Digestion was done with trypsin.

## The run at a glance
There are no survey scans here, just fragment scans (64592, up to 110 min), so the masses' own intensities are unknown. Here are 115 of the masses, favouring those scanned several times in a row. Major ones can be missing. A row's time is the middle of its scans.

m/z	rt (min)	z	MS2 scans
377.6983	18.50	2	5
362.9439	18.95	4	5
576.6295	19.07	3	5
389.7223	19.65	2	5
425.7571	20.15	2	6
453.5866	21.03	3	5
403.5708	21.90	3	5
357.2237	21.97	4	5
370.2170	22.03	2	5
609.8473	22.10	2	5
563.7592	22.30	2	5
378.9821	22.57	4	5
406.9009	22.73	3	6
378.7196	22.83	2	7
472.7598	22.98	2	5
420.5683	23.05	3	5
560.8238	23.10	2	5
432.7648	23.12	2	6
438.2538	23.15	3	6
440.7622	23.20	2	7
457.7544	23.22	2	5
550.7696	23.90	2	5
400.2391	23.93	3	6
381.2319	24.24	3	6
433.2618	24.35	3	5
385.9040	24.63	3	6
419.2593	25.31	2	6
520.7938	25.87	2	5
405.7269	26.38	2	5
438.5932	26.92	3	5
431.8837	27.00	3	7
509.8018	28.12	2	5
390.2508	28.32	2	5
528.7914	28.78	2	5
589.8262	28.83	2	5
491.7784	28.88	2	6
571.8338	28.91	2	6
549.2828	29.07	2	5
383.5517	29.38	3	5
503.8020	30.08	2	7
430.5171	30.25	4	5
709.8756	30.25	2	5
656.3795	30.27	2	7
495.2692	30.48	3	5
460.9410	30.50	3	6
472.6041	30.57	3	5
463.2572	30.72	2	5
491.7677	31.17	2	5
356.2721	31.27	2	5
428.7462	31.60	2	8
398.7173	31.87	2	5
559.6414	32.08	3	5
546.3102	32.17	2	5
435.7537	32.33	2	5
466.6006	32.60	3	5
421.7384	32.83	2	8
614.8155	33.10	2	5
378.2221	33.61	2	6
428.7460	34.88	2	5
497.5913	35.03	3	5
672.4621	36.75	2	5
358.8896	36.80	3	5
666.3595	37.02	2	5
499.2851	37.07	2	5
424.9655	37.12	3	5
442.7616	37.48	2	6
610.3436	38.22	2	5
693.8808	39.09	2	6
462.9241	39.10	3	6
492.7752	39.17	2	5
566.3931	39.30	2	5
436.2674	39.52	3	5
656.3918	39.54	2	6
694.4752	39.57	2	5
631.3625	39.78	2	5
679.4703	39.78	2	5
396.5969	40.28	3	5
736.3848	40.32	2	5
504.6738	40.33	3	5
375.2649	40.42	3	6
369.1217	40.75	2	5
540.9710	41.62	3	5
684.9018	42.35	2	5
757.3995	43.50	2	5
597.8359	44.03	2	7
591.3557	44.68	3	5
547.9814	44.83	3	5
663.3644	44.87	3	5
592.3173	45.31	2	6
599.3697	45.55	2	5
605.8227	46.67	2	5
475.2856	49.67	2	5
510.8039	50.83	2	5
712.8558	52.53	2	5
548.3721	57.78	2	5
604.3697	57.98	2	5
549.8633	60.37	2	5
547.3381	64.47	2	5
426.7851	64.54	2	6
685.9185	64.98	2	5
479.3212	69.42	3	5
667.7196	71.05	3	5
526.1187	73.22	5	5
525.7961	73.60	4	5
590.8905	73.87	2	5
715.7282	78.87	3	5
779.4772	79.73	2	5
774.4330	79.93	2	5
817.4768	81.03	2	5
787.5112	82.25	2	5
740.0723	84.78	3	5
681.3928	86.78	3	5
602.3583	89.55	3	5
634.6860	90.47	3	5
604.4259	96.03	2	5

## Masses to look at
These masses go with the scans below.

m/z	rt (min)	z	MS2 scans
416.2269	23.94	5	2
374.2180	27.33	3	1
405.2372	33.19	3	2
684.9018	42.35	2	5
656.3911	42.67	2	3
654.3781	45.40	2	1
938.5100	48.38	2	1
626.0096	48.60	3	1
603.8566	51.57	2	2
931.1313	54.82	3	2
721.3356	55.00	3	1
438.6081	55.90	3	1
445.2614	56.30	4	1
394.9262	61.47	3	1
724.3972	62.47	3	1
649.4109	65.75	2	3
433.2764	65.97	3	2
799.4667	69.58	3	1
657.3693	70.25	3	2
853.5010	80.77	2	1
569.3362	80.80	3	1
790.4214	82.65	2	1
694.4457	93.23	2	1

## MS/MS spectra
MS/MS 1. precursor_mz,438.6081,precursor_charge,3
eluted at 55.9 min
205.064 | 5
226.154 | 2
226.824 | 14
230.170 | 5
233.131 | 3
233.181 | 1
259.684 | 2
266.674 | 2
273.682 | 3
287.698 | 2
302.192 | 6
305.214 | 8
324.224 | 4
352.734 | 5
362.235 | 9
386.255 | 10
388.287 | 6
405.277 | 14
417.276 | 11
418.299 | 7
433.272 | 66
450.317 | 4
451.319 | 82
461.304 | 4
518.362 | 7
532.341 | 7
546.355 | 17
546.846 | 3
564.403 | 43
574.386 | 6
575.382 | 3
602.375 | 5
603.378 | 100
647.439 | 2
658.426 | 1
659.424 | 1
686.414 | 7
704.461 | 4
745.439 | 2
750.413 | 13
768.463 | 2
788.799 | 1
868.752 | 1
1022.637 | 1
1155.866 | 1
Candidates:
1. [+304.2071]-GAIGM[+15.9949]LK[+304.2071], 75%
2. [+304.2071]-GALGM[+15.9949]LK[+304.2071], 25%
I/L variants: identical fragment masses.
Assignments for the first candidate: [(451.319, "y1"), (564.403, "y2"), (768.463, "y4"), (362.235, "b1"), (433.272, "b2"), (546.355, "b3"), (603.378, "b4"), (750.413, "b5"), (647.439, "y3-CH4SO"), (704.461, "y4-CH4SO"), (686.414, "b5-CH4SO"), (405.277, "a2"), (518.362, "a3"), (575.382, "a4"), (417.276, "p-CH4SO³⁺"), (205.064, "internal-GM[+15.9949]"), (305.214, "whole tag")]

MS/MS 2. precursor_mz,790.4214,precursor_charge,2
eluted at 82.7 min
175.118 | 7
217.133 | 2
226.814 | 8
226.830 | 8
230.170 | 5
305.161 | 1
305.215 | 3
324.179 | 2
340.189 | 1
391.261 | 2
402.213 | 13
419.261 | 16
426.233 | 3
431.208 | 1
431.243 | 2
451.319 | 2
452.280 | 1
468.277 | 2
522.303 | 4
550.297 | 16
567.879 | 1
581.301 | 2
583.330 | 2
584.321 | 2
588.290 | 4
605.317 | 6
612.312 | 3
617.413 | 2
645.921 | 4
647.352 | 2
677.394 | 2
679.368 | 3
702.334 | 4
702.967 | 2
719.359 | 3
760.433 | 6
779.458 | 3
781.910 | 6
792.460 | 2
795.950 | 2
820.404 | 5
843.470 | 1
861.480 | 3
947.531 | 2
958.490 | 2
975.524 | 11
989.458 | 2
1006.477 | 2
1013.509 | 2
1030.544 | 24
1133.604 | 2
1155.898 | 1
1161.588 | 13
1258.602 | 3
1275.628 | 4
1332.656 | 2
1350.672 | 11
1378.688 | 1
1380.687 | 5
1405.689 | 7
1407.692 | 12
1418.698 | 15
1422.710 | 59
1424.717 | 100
Candidates:
1. [+304.2071]-NMPITNWPFR, 99%
Assignments: [(175.118, "y1"), (605.317, "y4"), (719.359, "y5"), (820.404, "y6"), (1030.544, "y8"), (581.301, "y9²⁺"), (419.261, "b1"), (550.297, "b2"), (647.352, "b3"), (760.433, "b4"), (861.480, "b5"), (975.524, "b6"), (305.161, "y2-NH3"), (402.213, "y3-NH3"), (588.290, "y4-NH3"), (702.334, "y5-NH3"), (1013.509, "y8-NH3"), (843.470, "b5-H2O"), (958.490, "b6-NH3"), (391.261, "a1"), (522.303, "a2"), (947.531, "a6"), (781.910, "p-NH3²⁺"), (426.233, "internal-PITN"), (431.208, "internal-WPF"), (612.312, "internal-PITNW"), (305.215, "whole tag")]

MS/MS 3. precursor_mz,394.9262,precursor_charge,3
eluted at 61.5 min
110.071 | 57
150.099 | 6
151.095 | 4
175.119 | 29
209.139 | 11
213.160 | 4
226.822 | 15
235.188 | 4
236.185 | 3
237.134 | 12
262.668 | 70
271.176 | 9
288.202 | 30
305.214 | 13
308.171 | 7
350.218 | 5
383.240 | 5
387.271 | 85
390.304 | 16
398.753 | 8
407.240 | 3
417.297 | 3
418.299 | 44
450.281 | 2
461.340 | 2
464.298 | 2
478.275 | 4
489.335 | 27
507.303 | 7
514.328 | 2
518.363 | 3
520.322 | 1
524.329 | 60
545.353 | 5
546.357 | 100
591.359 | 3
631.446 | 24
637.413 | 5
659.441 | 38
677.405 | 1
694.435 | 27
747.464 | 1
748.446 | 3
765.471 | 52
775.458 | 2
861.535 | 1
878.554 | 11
Candidates:
1. [+304.2071]-LAGLHVLR, 99%
Assignments: [(175.119, "y1"), (288.202, "y2"), (387.271, "y3"), (524.329, "y4"), (262.668, "y4²⁺"), (637.413, "y5"), (694.435, "y6"), (765.471, "y7"), (383.240, "y7²⁺"), (418.299, "b1"), (489.335, "b2"), (546.357, "b3"), (659.441, "b4"), (398.753, "b5²⁺"), (271.176, "y2-NH3"), (507.303, "y4-NH3"), (677.405, "y6-NH3"), (748.446, "y7-NH3"), (390.304, "a1"), (461.340, "a2"), (518.363, "a3"), (631.446, "a4"), (209.139, "internal-HV-CO"), (213.160, "internal-VL"), (237.134, "internal-HV"), (308.171, "internal-GLH"), (350.218, "internal-LHV"), (407.240, "internal-GLHV"), (110.071, "immonium H"), (305.214, "whole tag")]

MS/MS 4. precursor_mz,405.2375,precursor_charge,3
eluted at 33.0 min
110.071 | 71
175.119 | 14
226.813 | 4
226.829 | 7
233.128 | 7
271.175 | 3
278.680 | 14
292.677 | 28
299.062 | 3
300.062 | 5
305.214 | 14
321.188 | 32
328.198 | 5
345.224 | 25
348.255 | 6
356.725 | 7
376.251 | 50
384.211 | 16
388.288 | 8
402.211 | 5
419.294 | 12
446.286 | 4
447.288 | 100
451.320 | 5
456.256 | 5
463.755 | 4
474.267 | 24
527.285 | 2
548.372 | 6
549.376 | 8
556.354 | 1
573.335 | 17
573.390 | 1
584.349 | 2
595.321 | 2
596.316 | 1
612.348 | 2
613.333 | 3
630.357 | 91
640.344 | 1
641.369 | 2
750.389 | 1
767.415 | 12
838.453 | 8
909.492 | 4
Candidates:
1. [+304.2071]-AAHGVEGIR, 99%
Assignments: [(175.119, "y1"), (345.224, "y3"), (474.267, "y4"), (573.335, "y5"), (630.357, "y6"), (767.415, "y7"), (384.211, "y7²⁺"), (838.453, "y8"), (376.251, "b1"), (447.288, "b2"), (584.349, "b3"), (292.677, "b3²⁺"), (641.369, "b4"), (321.188, "b4²⁺"), (463.755, "b7²⁺"), (271.175, "y2-NH3"), (328.198, "y3-NH3"), (456.256, "y4-H2O"), (612.348, "y6-H2O"), (613.333, "y6-NH3"), (750.389, "y7-NH3"), (348.255, "a1"), (419.294, "a2"), (556.354, "a3"), (110.071, "immonium H"), (305.214, "whole tag")]

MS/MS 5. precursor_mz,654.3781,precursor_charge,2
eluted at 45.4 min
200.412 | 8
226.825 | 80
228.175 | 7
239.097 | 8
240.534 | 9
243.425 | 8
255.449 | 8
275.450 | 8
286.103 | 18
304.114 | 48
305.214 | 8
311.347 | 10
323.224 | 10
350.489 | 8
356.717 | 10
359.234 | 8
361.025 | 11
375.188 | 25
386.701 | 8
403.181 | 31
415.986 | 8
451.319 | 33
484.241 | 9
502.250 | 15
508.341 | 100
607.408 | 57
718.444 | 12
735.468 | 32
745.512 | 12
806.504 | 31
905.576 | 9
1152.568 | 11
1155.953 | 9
Candidates:
1. STDVVAQVGK[+304.2071], 99%
Assignments: [(451.319, "y1"), (508.341, "y2"), (607.408, "y3"), (735.468, "y4"), (806.504, "y5"), (905.576, "y6"), (304.114, "b3"), (403.181, "b4"), (502.250, "b5"), (718.444, "y4-NH3"), (286.103, "b3-H2O"), (484.241, "b5-H2O"), (375.188, "a4"), (305.214, "whole tag")]

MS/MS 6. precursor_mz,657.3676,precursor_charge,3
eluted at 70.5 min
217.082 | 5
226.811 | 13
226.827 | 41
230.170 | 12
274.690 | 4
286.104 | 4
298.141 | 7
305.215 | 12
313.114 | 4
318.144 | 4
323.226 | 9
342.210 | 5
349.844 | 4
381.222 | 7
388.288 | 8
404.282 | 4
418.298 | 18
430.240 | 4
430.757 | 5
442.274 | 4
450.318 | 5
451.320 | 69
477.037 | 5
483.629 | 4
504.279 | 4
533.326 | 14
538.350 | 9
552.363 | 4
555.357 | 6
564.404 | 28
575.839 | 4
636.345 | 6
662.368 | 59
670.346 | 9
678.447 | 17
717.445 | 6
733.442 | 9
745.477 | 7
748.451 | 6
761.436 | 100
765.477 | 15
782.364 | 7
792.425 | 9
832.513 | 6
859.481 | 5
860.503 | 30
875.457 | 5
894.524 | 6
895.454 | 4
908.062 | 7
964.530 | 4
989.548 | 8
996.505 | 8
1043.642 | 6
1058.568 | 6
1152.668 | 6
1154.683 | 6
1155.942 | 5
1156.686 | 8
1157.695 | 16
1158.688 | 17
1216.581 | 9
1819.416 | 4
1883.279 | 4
Candidates:
1. [+304.2071]-IDQ[+0.9840]VVESESNLK[+304.2071], 99%
Assignments: [(451.320, "y1"), (564.404, "y2"), (678.447, "y3"), (765.477, "y4"), (894.524, "y5"), (418.298, "b1"), (533.326, "b2"), (662.368, "b3"), (761.436, "b4"), (860.503, "b5"), (989.548, "b6"), (748.451, "y4-NH3"), (964.530, "y6-NH3"), (1058.568, "b7-H2O"), (733.442, "a4"), (832.513, "a5"), (217.082, "internal-ES"), (305.215, "whole tag")]

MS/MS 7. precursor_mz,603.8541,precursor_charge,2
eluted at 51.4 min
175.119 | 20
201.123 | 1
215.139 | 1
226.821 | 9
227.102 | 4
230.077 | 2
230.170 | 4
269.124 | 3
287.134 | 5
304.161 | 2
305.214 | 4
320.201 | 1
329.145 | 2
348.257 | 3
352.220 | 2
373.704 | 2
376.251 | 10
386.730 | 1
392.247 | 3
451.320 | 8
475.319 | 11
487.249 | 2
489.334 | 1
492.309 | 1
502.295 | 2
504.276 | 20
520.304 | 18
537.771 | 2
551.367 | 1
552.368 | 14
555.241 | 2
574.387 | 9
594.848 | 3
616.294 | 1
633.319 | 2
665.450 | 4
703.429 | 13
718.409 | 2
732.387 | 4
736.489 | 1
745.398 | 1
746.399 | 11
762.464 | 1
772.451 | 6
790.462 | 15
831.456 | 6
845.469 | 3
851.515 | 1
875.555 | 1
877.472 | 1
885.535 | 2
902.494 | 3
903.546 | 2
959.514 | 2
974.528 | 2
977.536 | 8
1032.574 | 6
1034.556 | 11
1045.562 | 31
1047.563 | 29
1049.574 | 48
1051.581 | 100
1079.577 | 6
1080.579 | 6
Candidates:
1. [+304.2071]-AVVESIQ[+0.9840]R, 99%
Assignments: [(175.119, "y1"), (304.161, "y2"), (504.276, "y4"), (633.319, "y5"), (732.387, "y6"), (831.456, "y7"), (376.251, "b1"), (475.319, "b2"), (574.387, "b3"), (703.429, "b4"), (790.462, "b5"), (903.546, "b6"), (287.134, "y2-NH3"), (487.249, "y4-NH3"), (616.294, "y5-NH3"), (772.451, "b5-H2O"), (885.535, "b6-H2O"), (348.257, "a1"), (762.464, "a5"), (875.555, "a6"), (594.848, "p-H2O²⁺"), (305.214, "whole tag")]

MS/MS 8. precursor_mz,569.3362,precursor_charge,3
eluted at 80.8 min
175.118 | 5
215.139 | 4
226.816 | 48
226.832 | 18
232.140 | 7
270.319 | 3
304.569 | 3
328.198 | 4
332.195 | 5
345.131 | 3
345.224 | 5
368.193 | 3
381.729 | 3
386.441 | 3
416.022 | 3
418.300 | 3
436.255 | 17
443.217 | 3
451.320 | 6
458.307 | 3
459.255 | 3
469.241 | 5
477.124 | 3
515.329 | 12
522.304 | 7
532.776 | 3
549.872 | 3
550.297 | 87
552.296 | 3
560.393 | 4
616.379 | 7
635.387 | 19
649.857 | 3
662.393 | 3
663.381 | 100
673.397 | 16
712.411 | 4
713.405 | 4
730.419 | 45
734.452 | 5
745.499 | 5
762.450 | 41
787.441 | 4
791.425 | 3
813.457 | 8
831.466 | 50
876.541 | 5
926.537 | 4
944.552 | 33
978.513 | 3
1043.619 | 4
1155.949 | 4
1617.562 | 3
Candidates:
1. [+304.2071]-MNIVITGGTGLIGR, 99%
Assignments: [(175.118, "y1"), (232.140, "y2"), (345.224, "y3"), (458.307, "y4"), (515.329, "y5"), (616.379, "y6"), (673.397, "y7"), (730.419, "y8"), (831.466, "y9"), (944.552, "y10"), (1043.619, "y11"), (436.255, "b1"), (550.297, "b2"), (663.381, "b3"), (762.450, "b4"), (328.198, "y3-NH3"), (712.411, "y8-H2O"), (813.457, "y9-H2O"), (926.537, "y10-H2O"), (635.387, "a3"), (734.452, "a4"), (215.139, "internal-IT")]

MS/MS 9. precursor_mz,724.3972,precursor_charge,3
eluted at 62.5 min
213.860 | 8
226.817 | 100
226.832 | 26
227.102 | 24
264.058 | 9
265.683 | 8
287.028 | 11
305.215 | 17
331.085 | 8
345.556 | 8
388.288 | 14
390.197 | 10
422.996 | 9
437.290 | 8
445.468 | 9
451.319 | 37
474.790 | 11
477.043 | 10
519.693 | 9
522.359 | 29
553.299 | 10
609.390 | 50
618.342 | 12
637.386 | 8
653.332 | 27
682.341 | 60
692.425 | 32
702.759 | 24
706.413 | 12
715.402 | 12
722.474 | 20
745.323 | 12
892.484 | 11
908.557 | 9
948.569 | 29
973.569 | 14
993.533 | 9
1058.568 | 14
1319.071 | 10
Candidates:
1. [+304.2071]-M[+15.9949]TEPLTETPELSAK[+304.2071], 99%
Assignments: [(451.319, "y1"), (522.359, "y2"), (609.390, "y3"), (722.474, "y4"), (948.569, "y6"), (474.790, "y6²⁺"), (553.299, "b2"), (682.341, "b3"), (892.484, "b5"), (993.533, "b6"), (618.342, "b3-CH4SO"), (1058.568, "b7-CH4SO"), (305.215, "whole tag")]

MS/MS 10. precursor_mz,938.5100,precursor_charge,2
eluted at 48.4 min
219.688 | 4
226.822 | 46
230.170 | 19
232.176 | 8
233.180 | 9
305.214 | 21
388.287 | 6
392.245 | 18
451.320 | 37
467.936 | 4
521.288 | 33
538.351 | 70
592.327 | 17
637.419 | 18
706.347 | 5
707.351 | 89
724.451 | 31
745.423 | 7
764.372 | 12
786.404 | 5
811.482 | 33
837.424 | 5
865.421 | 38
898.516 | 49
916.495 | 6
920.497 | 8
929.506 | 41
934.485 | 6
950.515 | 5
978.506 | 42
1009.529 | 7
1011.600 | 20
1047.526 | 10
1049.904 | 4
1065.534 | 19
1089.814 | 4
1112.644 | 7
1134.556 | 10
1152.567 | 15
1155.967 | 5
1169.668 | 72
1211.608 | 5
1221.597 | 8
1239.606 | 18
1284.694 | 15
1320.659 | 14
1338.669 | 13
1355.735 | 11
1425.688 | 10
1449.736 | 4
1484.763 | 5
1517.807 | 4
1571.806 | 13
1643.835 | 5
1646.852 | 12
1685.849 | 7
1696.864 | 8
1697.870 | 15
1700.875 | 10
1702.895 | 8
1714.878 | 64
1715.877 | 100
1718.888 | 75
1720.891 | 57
Candidates:
1. [+304.2071]-SEADGTLSSSVSK[+304.2071], 99%
Assignments: [(451.320, "y1"), (538.351, "y2"), (637.419, "y3"), (724.451, "y4"), (811.482, "y5"), (898.516, "y6"), (1011.600, "y7"), (1112.644, "y8"), (1169.668, "y9"), (1284.694, "y10"), (1355.735, "y11"), (1484.763, "y12"), (392.245, "b1"), (521.288, "b2"), (592.327, "b3"), (707.351, "b4"), (764.372, "b5"), (865.421, "b6"), (978.506, "b7"), (1065.534, "b8"), (1152.567, "b9"), (1239.606, "b10"), (1338.669, "b11"), (1425.688, "b12"), (1047.526, "b8-H2O"), (1134.556, "b9-H2O"), (1221.597, "b10-H2O"), (1320.659, "b11-H2O"), (837.424, "a6"), (950.515, "a7"), (1211.608, "a10"), (929.506, "p-H2O²⁺"), (305.214, "whole tag")]

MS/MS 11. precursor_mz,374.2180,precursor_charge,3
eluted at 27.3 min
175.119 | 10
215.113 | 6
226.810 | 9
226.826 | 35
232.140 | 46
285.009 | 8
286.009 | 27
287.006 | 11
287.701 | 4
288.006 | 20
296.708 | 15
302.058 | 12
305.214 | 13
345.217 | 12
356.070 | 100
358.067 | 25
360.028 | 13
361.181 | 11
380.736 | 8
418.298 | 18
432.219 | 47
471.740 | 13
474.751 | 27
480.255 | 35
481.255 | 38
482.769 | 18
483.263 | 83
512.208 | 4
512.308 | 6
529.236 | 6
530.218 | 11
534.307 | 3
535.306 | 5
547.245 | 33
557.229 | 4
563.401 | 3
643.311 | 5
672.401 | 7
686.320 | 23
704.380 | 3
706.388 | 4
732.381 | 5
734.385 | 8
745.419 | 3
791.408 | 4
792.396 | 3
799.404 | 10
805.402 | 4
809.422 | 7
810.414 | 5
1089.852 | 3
Candidates:
1. [+304.2071]-IRDAEGR, 98%
Assignments: [(175.119, "y1"), (232.140, "y2"), (361.181, "y3"), (432.219, "y4"), (547.245, "y5"), (418.298, "b1"), (287.701, "b2²⁺"), (345.217, "b3²⁺"), (380.736, "b4²⁺"), (215.113, "y2-NH3"), (529.236, "y5-H2O"), (530.218, "y5-NH3"), (686.320, "y6-NH3"), (672.401, "b3-NH3"), (305.214, "whole tag")]

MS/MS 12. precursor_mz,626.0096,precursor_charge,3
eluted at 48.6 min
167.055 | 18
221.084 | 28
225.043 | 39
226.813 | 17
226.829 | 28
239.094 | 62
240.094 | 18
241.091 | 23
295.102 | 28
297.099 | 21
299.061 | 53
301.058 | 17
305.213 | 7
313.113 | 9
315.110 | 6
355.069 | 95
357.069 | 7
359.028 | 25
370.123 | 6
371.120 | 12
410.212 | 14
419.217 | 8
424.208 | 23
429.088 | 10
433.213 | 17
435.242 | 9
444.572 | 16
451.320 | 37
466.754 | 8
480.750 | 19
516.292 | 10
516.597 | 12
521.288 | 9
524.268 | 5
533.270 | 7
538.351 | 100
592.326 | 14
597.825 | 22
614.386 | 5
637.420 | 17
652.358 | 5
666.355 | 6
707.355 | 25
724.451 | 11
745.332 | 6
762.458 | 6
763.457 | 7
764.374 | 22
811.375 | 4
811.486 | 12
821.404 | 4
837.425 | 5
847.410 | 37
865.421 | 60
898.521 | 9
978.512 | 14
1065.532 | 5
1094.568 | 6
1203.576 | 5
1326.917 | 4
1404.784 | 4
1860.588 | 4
Same neutral mass as scan 10, at another charge and at about the same time. Recurring here: scan 10's b7, b8, y1, y2, y3, y4, y5 and y6.
Candidates:
1. [+304.2071]-SEADGTLSSSVSK[+304.2071], 99%
Assignments: [(451.320, "y1"), (538.351, "y2"), (637.420, "y3"), (724.451, "y4"), (811.486, "y5"), (898.521, "y6"), (521.288, "b2"), (592.326, "b3"), (707.355, "b4"), (764.374, "b5"), (865.421, "b6"), (978.512, "b7"), (1065.532, "b8"), (847.410, "b6-H2O"), (837.425, "a6"), (305.213, "whole tag")]

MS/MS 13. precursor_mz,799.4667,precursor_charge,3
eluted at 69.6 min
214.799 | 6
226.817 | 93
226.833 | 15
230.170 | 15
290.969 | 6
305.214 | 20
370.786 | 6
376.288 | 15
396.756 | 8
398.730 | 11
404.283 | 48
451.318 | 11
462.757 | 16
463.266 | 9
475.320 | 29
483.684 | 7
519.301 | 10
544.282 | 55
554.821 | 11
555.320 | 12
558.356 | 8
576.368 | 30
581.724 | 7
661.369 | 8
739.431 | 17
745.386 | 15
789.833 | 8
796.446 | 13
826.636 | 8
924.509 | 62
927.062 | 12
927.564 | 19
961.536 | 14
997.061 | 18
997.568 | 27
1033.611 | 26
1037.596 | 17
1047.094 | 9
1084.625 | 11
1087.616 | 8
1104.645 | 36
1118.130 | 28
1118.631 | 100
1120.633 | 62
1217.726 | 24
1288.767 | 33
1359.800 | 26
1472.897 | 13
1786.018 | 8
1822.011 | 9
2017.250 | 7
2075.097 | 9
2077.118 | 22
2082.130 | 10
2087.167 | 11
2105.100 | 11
Candidates:
1. [+304.2071]-VATYGQIAALAGK[+304.2071]PQGSR, 99%
Assignments: [(544.282, "y5"), (1033.611, "y7"), (1104.645, "y8"), (1217.726, "y9"), (1288.767, "y10"), (1359.800, "y11"), (1472.897, "y12"), (961.536, "y16²⁺"), (997.061, "y17²⁺"), (404.283, "b1"), (475.320, "b2"), (576.368, "b3"), (739.431, "b4"), (796.446, "b5"), (924.509, "b6"), (1037.596, "b7"), (927.062, "b13²⁺"), (1087.616, "y8-NH3"), (558.356, "b3-H2O"), (376.288, "a1"), (305.214, "whole tag"), (927.564, "b13²⁺ 13C"), (997.568, "y17²⁺ 13C")]

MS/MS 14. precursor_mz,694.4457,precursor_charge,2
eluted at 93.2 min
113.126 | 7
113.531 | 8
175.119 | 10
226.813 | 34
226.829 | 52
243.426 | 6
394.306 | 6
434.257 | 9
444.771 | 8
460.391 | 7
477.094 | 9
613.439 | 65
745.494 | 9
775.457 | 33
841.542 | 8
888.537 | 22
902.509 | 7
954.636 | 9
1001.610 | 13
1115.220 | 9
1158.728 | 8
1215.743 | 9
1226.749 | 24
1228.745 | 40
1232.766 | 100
Candidates:
1. [+304.2071]-ELLDLLVLR, 99%
Assignments: [(175.119, "y1"), (613.439, "y5"), (841.542, "y7"), (954.636, "y8"), (434.257, "b1"), (775.457, "b4"), (888.537, "b5"), (1001.610, "b6")]

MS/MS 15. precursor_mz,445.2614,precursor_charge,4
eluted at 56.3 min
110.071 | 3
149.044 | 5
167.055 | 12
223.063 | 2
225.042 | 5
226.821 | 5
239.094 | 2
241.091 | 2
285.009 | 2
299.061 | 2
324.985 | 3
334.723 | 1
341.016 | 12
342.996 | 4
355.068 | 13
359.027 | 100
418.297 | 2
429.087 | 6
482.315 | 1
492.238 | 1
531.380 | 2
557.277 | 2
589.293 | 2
Candidates:
1. [+304.2071]-IIHVLTAHPTESR, 90%
Assignments: [(492.238, "y4"), (589.293, "y5"), (418.297, "b1"), (531.380, "b2"), (334.723, "b3²⁺"), (482.315, "b6-H2O²⁺"), (110.071, "immonium H")]

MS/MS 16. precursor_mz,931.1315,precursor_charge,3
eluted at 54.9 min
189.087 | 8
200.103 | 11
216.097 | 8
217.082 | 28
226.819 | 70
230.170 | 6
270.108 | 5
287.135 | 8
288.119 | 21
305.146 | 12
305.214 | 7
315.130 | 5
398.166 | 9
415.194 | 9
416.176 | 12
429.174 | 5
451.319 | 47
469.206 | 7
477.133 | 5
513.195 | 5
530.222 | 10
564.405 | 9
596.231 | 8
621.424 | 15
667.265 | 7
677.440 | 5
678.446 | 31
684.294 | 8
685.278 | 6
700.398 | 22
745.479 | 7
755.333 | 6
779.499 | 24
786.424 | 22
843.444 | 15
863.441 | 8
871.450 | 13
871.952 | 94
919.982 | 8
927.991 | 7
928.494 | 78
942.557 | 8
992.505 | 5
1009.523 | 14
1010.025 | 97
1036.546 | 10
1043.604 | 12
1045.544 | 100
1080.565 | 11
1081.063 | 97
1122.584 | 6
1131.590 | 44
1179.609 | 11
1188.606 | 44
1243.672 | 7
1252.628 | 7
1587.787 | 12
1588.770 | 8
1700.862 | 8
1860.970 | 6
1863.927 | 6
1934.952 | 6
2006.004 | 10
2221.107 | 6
Candidates:
1. TDAQNTAAYIGNGDRAETYTGGLK[+304.2071], 99%
Assignments: [(451.319, "y1"), (564.405, "y2"), (621.424, "y3"), (678.446, "y4"), (779.499, "y5"), (942.557, "y6"), (1043.604, "y7"), (1243.672, "y9"), (700.398, "y10²⁺"), (786.424, "y12²⁺"), (843.444, "y13²⁺"), (871.952, "y14²⁺"), (928.494, "y15²⁺"), (1010.025, "y16²⁺"), (1045.544, "y17²⁺"), (1081.063, "y18²⁺"), (1131.590, "y19²⁺"), (1188.606, "y20²⁺"), (1252.628, "y21²⁺"), (217.082, "b2"), (288.119, "b3"), (416.176, "b4"), (530.222, "b5"), (863.441, "y14-NH3²⁺"), (919.982, "y15-NH3²⁺"), (1036.546, "y17-H2O²⁺"), (1122.584, "y19-H2O²⁺"), (1179.609, "y20-H2O²⁺"), (270.108, "b3-H2O"), (398.166, "b4-H2O"), (513.195, "b5-NH3"), (684.294, "b7-H2O"), (685.278, "b7-NH3"), (755.333, "b8-H2O"), (189.087, "a2"), (200.103, "internal-AQ"), (216.097, "internal-NT"), (287.135, "internal-NTA"), (315.130, "internal-DAQ"), (415.194, "internal-AQNT"), (429.174, "internal-DAQN"), (305.214, "whole tag")]

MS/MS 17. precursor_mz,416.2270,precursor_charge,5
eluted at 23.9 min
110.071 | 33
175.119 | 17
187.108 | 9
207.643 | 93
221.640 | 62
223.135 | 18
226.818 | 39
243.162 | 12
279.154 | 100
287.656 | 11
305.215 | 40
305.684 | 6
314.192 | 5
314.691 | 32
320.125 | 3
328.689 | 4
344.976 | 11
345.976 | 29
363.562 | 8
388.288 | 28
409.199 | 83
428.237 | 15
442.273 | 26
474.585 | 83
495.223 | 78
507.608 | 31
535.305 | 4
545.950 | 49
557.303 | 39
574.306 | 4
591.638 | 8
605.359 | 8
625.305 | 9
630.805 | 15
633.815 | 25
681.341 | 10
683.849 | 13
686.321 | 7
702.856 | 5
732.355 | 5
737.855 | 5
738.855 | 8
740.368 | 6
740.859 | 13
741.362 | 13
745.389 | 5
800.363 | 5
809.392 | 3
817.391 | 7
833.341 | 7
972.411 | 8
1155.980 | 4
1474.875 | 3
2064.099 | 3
Candidates:
1. [+304.2071]-HDVK[+304.2071]GDNEENRR, 99%
Assignments: [(175.119, "y1"), (223.135, "y3²⁺"), (574.306, "y4"), (287.656, "y4²⁺"), (817.391, "y6"), (409.199, "y6²⁺"), (495.223, "y8²⁺"), (474.585, "y9³⁺"), (507.608, "y10³⁺"), (545.950, "y11³⁺"), (442.273, "b1"), (221.640, "b1²⁺"), (557.303, "b2"), (279.154, "b2²⁺"), (328.689, "b3²⁺"), (363.562, "b4³⁺"), (314.192, "y2-NH3"), (428.237, "y3-NH3"), (686.321, "y5-NH3"), (800.363, "y6-NH3"), (972.411, "y8-NH3"), (702.856, "y9-NH3²⁺"), (605.359, "internal-K[+304.2071]GD"), (110.071, "immonium H"), (305.215, "whole tag")]

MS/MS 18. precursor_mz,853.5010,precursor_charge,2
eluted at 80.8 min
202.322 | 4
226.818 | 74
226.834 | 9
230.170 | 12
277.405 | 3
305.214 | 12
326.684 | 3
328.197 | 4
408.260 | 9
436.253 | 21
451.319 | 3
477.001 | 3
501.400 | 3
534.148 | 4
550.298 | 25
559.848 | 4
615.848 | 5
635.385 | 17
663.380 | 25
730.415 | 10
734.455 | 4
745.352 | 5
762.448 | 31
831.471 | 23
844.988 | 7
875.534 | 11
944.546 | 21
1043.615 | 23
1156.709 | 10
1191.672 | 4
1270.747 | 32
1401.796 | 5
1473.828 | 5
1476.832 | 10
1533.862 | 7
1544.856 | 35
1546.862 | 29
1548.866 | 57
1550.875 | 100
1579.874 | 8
Same neutral mass as scan 8, at another charge and at about the same time. The peaks in common include scan 8's b1, b2, b3, b4, y8, y9, y10 and y11.
Candidates:
1. [+304.2071]-MNIVITGGTGLIGR, 99%
Assignments: [(730.415, "y8"), (831.471, "y9"), (944.546, "y10"), (1043.615, "y11"), (1156.709, "y12"), (1270.747, "y13"), (436.253, "b1"), (550.298, "b2"), (663.380, "b3"), (762.448, "b4"), (875.534, "b5"), (1191.672, "b9"), (328.197, "y3-NH3"), (408.260, "a1"), (635.385, "a3"), (734.455, "a4"), (844.988, "p-NH3²⁺"), (305.214, "whole tag")]

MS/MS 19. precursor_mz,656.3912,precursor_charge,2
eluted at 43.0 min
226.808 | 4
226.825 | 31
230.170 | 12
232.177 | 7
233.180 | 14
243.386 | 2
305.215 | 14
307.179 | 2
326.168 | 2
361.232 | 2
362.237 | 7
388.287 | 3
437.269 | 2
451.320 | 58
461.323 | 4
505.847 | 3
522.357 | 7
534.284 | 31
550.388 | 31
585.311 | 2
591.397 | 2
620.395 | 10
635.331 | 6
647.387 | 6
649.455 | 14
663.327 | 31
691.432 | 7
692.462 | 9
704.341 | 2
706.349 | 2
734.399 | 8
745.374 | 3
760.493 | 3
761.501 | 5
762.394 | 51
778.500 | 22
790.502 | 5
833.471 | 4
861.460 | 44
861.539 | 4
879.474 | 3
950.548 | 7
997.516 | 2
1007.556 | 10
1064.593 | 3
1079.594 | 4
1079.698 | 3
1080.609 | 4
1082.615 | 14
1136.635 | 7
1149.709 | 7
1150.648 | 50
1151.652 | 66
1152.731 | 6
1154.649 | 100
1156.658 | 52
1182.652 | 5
Candidates:
1. [+304.2071]-GGDEVVK[+304.2071], 98%
Assignments: [(451.320, "y1"), (550.388, "y2"), (649.455, "y3"), (778.500, "y4"), (950.548, "y6"), (362.237, "b1"), (534.284, "b3"), (663.327, "b4"), (762.394, "b5"), (861.460, "b6"), (760.493, "y4-H2O"), (635.331, "a4"), (734.399, "a5"), (833.471, "a6"), (647.387, "p-H2O²⁺"), (305.215, "whole tag")]

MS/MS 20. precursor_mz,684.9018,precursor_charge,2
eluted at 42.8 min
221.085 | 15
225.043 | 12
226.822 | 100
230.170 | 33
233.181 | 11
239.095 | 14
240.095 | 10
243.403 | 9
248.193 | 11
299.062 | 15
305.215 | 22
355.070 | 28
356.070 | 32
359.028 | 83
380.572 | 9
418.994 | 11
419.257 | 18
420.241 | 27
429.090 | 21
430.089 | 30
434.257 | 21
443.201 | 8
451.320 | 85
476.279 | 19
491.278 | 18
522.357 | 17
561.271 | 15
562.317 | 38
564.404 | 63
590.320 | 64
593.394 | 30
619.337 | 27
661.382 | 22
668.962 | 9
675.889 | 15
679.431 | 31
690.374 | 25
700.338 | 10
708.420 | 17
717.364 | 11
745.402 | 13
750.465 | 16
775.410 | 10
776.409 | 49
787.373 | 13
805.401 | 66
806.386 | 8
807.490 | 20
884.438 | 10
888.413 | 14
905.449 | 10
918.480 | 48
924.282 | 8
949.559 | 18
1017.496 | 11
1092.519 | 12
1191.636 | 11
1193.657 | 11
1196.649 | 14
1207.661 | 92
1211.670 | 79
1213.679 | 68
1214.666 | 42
Candidates:
1. [+304.2071]-DAAVDAAK[+304.2071], 99%
Assignments: [(451.320, "y1"), (522.357, "y2"), (593.394, "y3"), (708.420, "y4"), (807.490, "y5"), (949.559, "y7"), (420.241, "b1"), (491.278, "b2"), (562.317, "b3"), (661.382, "b4"), (776.409, "b5"), (918.480, "b7"), (305.215, "whole tag")]

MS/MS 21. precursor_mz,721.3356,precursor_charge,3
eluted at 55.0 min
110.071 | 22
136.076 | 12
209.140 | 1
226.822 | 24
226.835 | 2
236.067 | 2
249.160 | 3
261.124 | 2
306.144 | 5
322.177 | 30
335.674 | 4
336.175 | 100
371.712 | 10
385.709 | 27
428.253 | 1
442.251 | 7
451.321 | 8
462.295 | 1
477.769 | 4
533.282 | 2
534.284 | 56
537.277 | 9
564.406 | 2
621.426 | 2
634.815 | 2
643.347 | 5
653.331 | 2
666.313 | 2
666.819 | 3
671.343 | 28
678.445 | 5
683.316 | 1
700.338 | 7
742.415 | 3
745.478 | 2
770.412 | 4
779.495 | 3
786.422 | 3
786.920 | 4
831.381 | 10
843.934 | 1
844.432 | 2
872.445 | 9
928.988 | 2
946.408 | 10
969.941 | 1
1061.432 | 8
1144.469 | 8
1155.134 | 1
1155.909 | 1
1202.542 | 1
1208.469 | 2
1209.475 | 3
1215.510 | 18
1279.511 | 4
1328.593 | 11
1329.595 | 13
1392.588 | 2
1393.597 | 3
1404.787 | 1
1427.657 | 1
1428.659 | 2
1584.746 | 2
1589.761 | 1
Candidates:
1. [+304.2071]-GGDHVIAM[+15.9949]DDMYGGTFR, 99%
Assignments: [(537.277, "y5"), (700.338, "y6"), (831.381, "y7"), (946.408, "y8"), (1061.432, "y9"), (1208.469, "y10"), (1279.511, "y11"), (1392.588, "y12"), (534.284, "b3"), (671.343, "b4"), (336.175, "b4²⁺"), (770.412, "b5"), (385.709, "b5²⁺"), (442.251, "b6²⁺"), (477.769, "b7²⁺"), (666.313, "b10²⁺"), (683.316, "y6-NH3"), (1144.469, "y10-CH4SO"), (1215.510, "y11-CH4SO"), (1328.593, "y12-CH4SO"), (1427.657, "y13-CH4SO"), (653.331, "b4-H2O"), (643.347, "a4"), (742.415, "a5"), (306.144, "internal-GTF"), (110.071, "immonium H"), (136.076, "immonium Y"), (666.819, "b10²⁺ 13C"), (1209.475, "y10 13C"), (1329.595, "y12-CH4SO 13C"), (1393.597, "y12 13C"), (1428.659, "y13-CH4SO 13C")]

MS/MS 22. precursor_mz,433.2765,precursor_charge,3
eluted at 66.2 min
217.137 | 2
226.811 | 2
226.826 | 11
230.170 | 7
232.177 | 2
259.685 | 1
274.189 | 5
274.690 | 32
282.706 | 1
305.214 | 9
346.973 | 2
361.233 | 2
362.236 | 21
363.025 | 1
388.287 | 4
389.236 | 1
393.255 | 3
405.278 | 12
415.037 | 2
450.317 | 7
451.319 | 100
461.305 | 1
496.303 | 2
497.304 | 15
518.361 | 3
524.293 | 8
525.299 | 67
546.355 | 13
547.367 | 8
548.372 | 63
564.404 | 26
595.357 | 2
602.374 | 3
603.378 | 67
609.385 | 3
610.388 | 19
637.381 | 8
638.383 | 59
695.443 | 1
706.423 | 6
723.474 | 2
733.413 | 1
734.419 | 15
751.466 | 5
Candidates:
1. [+304.2071]-GAIGMLK[+304.2071], 70%
2. [+304.2071]-GALGMLK[+304.2071], 20%
I/L variants: identical fragment masses.
Assignments for the first candidate: [(451.319, "y1"), (564.404, "y2"), (282.706, "y2²⁺"), (695.443, "y3"), (362.236, "b1"), (546.355, "b3"), (603.378, "b4"), (734.419, "b5"), (274.189, "y2-NH3²⁺"), (405.278, "a2"), (518.361, "a3"), (706.423, "a5"), (305.214, "whole tag")]

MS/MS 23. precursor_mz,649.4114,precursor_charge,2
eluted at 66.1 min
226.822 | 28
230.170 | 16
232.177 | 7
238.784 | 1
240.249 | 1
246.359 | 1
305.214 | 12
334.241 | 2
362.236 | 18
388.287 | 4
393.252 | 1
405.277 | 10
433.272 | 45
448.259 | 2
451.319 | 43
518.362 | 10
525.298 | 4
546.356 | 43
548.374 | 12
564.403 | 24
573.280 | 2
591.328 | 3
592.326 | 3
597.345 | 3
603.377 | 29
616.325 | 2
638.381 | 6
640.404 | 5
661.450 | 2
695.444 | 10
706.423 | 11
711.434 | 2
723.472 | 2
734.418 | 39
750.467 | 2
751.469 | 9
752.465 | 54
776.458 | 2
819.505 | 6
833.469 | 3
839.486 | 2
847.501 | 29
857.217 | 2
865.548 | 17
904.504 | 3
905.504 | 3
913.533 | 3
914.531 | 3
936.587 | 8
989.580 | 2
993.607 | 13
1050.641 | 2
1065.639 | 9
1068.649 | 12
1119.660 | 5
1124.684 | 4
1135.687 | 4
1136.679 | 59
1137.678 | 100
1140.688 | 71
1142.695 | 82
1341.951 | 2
Candidates:
1. [+304.2071]-GAIGMLK[+304.2071], 75%
2. [+304.2071]-GALGMLK[+304.2071], 25%
I/L variants: identical fragment masses.
Assignments for the first candidate: [(451.319, "y1"), (564.403, "y2"), (695.444, "y3"), (752.465, "y4"), (865.548, "y5"), (936.587, "y6"), (362.236, "b1"), (433.272, "b2"), (546.356, "b3"), (603.377, "b4"), (734.418, "b5"), (847.501, "b6"), (334.241, "a1"), (405.277, "a2"), (518.362, "a3"), (706.423, "a5"), (819.505, "a6"), (640.404, "p-H2O²⁺"), (305.214, "whole tag")]

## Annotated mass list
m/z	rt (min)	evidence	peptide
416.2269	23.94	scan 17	[+304.2071]-HDVK[+304.2071]GDNEENRR
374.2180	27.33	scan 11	[+304.2071]-IRDAEGR
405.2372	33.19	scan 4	[+304.2071]-AAHGVEGIR
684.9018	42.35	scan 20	[+304.2071]-DAAVDAAK[+304.2071]
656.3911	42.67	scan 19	[+304.2071]-GGDEVVK[+304.2071]
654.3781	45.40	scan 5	STDVVAQVGK[+304.2071]
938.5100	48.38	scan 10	[+304.2071]-SEADGTLSSSVSK[+304.2071]
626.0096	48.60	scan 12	[+304.2071]-SEADGTLSSSVSK[+304.2071]
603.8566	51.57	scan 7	[+304.2071]-AVVESIQ[+0.9840]R
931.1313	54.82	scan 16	TDAQNTAAYIGNGDRAETYTGGLK[+304.2071]
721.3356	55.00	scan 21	[+304.2071]-GGDHVIAM[+15.9949]DDMYGGTFR
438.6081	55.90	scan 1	[+304.2071]-GAIGM[+15.9949]LK[+304.2071] (I or L uncertain)
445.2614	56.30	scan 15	[+304.2071]-IIHVLTAHPTESR
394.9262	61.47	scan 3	[+304.2071]-LAGLHVLR
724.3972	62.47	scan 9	[+304.2071]-M[+15.9949]TEPLTETPELSAK[+304.2071]
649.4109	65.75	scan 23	[+304.2071]-GAIGMLK[+304.2071] (I or L uncertain)
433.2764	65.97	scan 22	[+304.2071]-GAIGMLK[+304.2071] (I or L uncertain)
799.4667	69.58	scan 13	[+304.2071]-VATYGQIAALAGK[+304.2071]PQGSR
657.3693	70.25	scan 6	[+304.2071]-IDQ[+0.9840]VVESESNLK[+304.2071]
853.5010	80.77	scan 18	[+304.2071]-MNIVITGGTGLIGR
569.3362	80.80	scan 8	[+304.2071]-MNIVITGGTGLIGR
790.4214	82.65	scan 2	[+304.2071]-NMPITNWPFR
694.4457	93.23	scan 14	[+304.2071]-ELLDLLVLR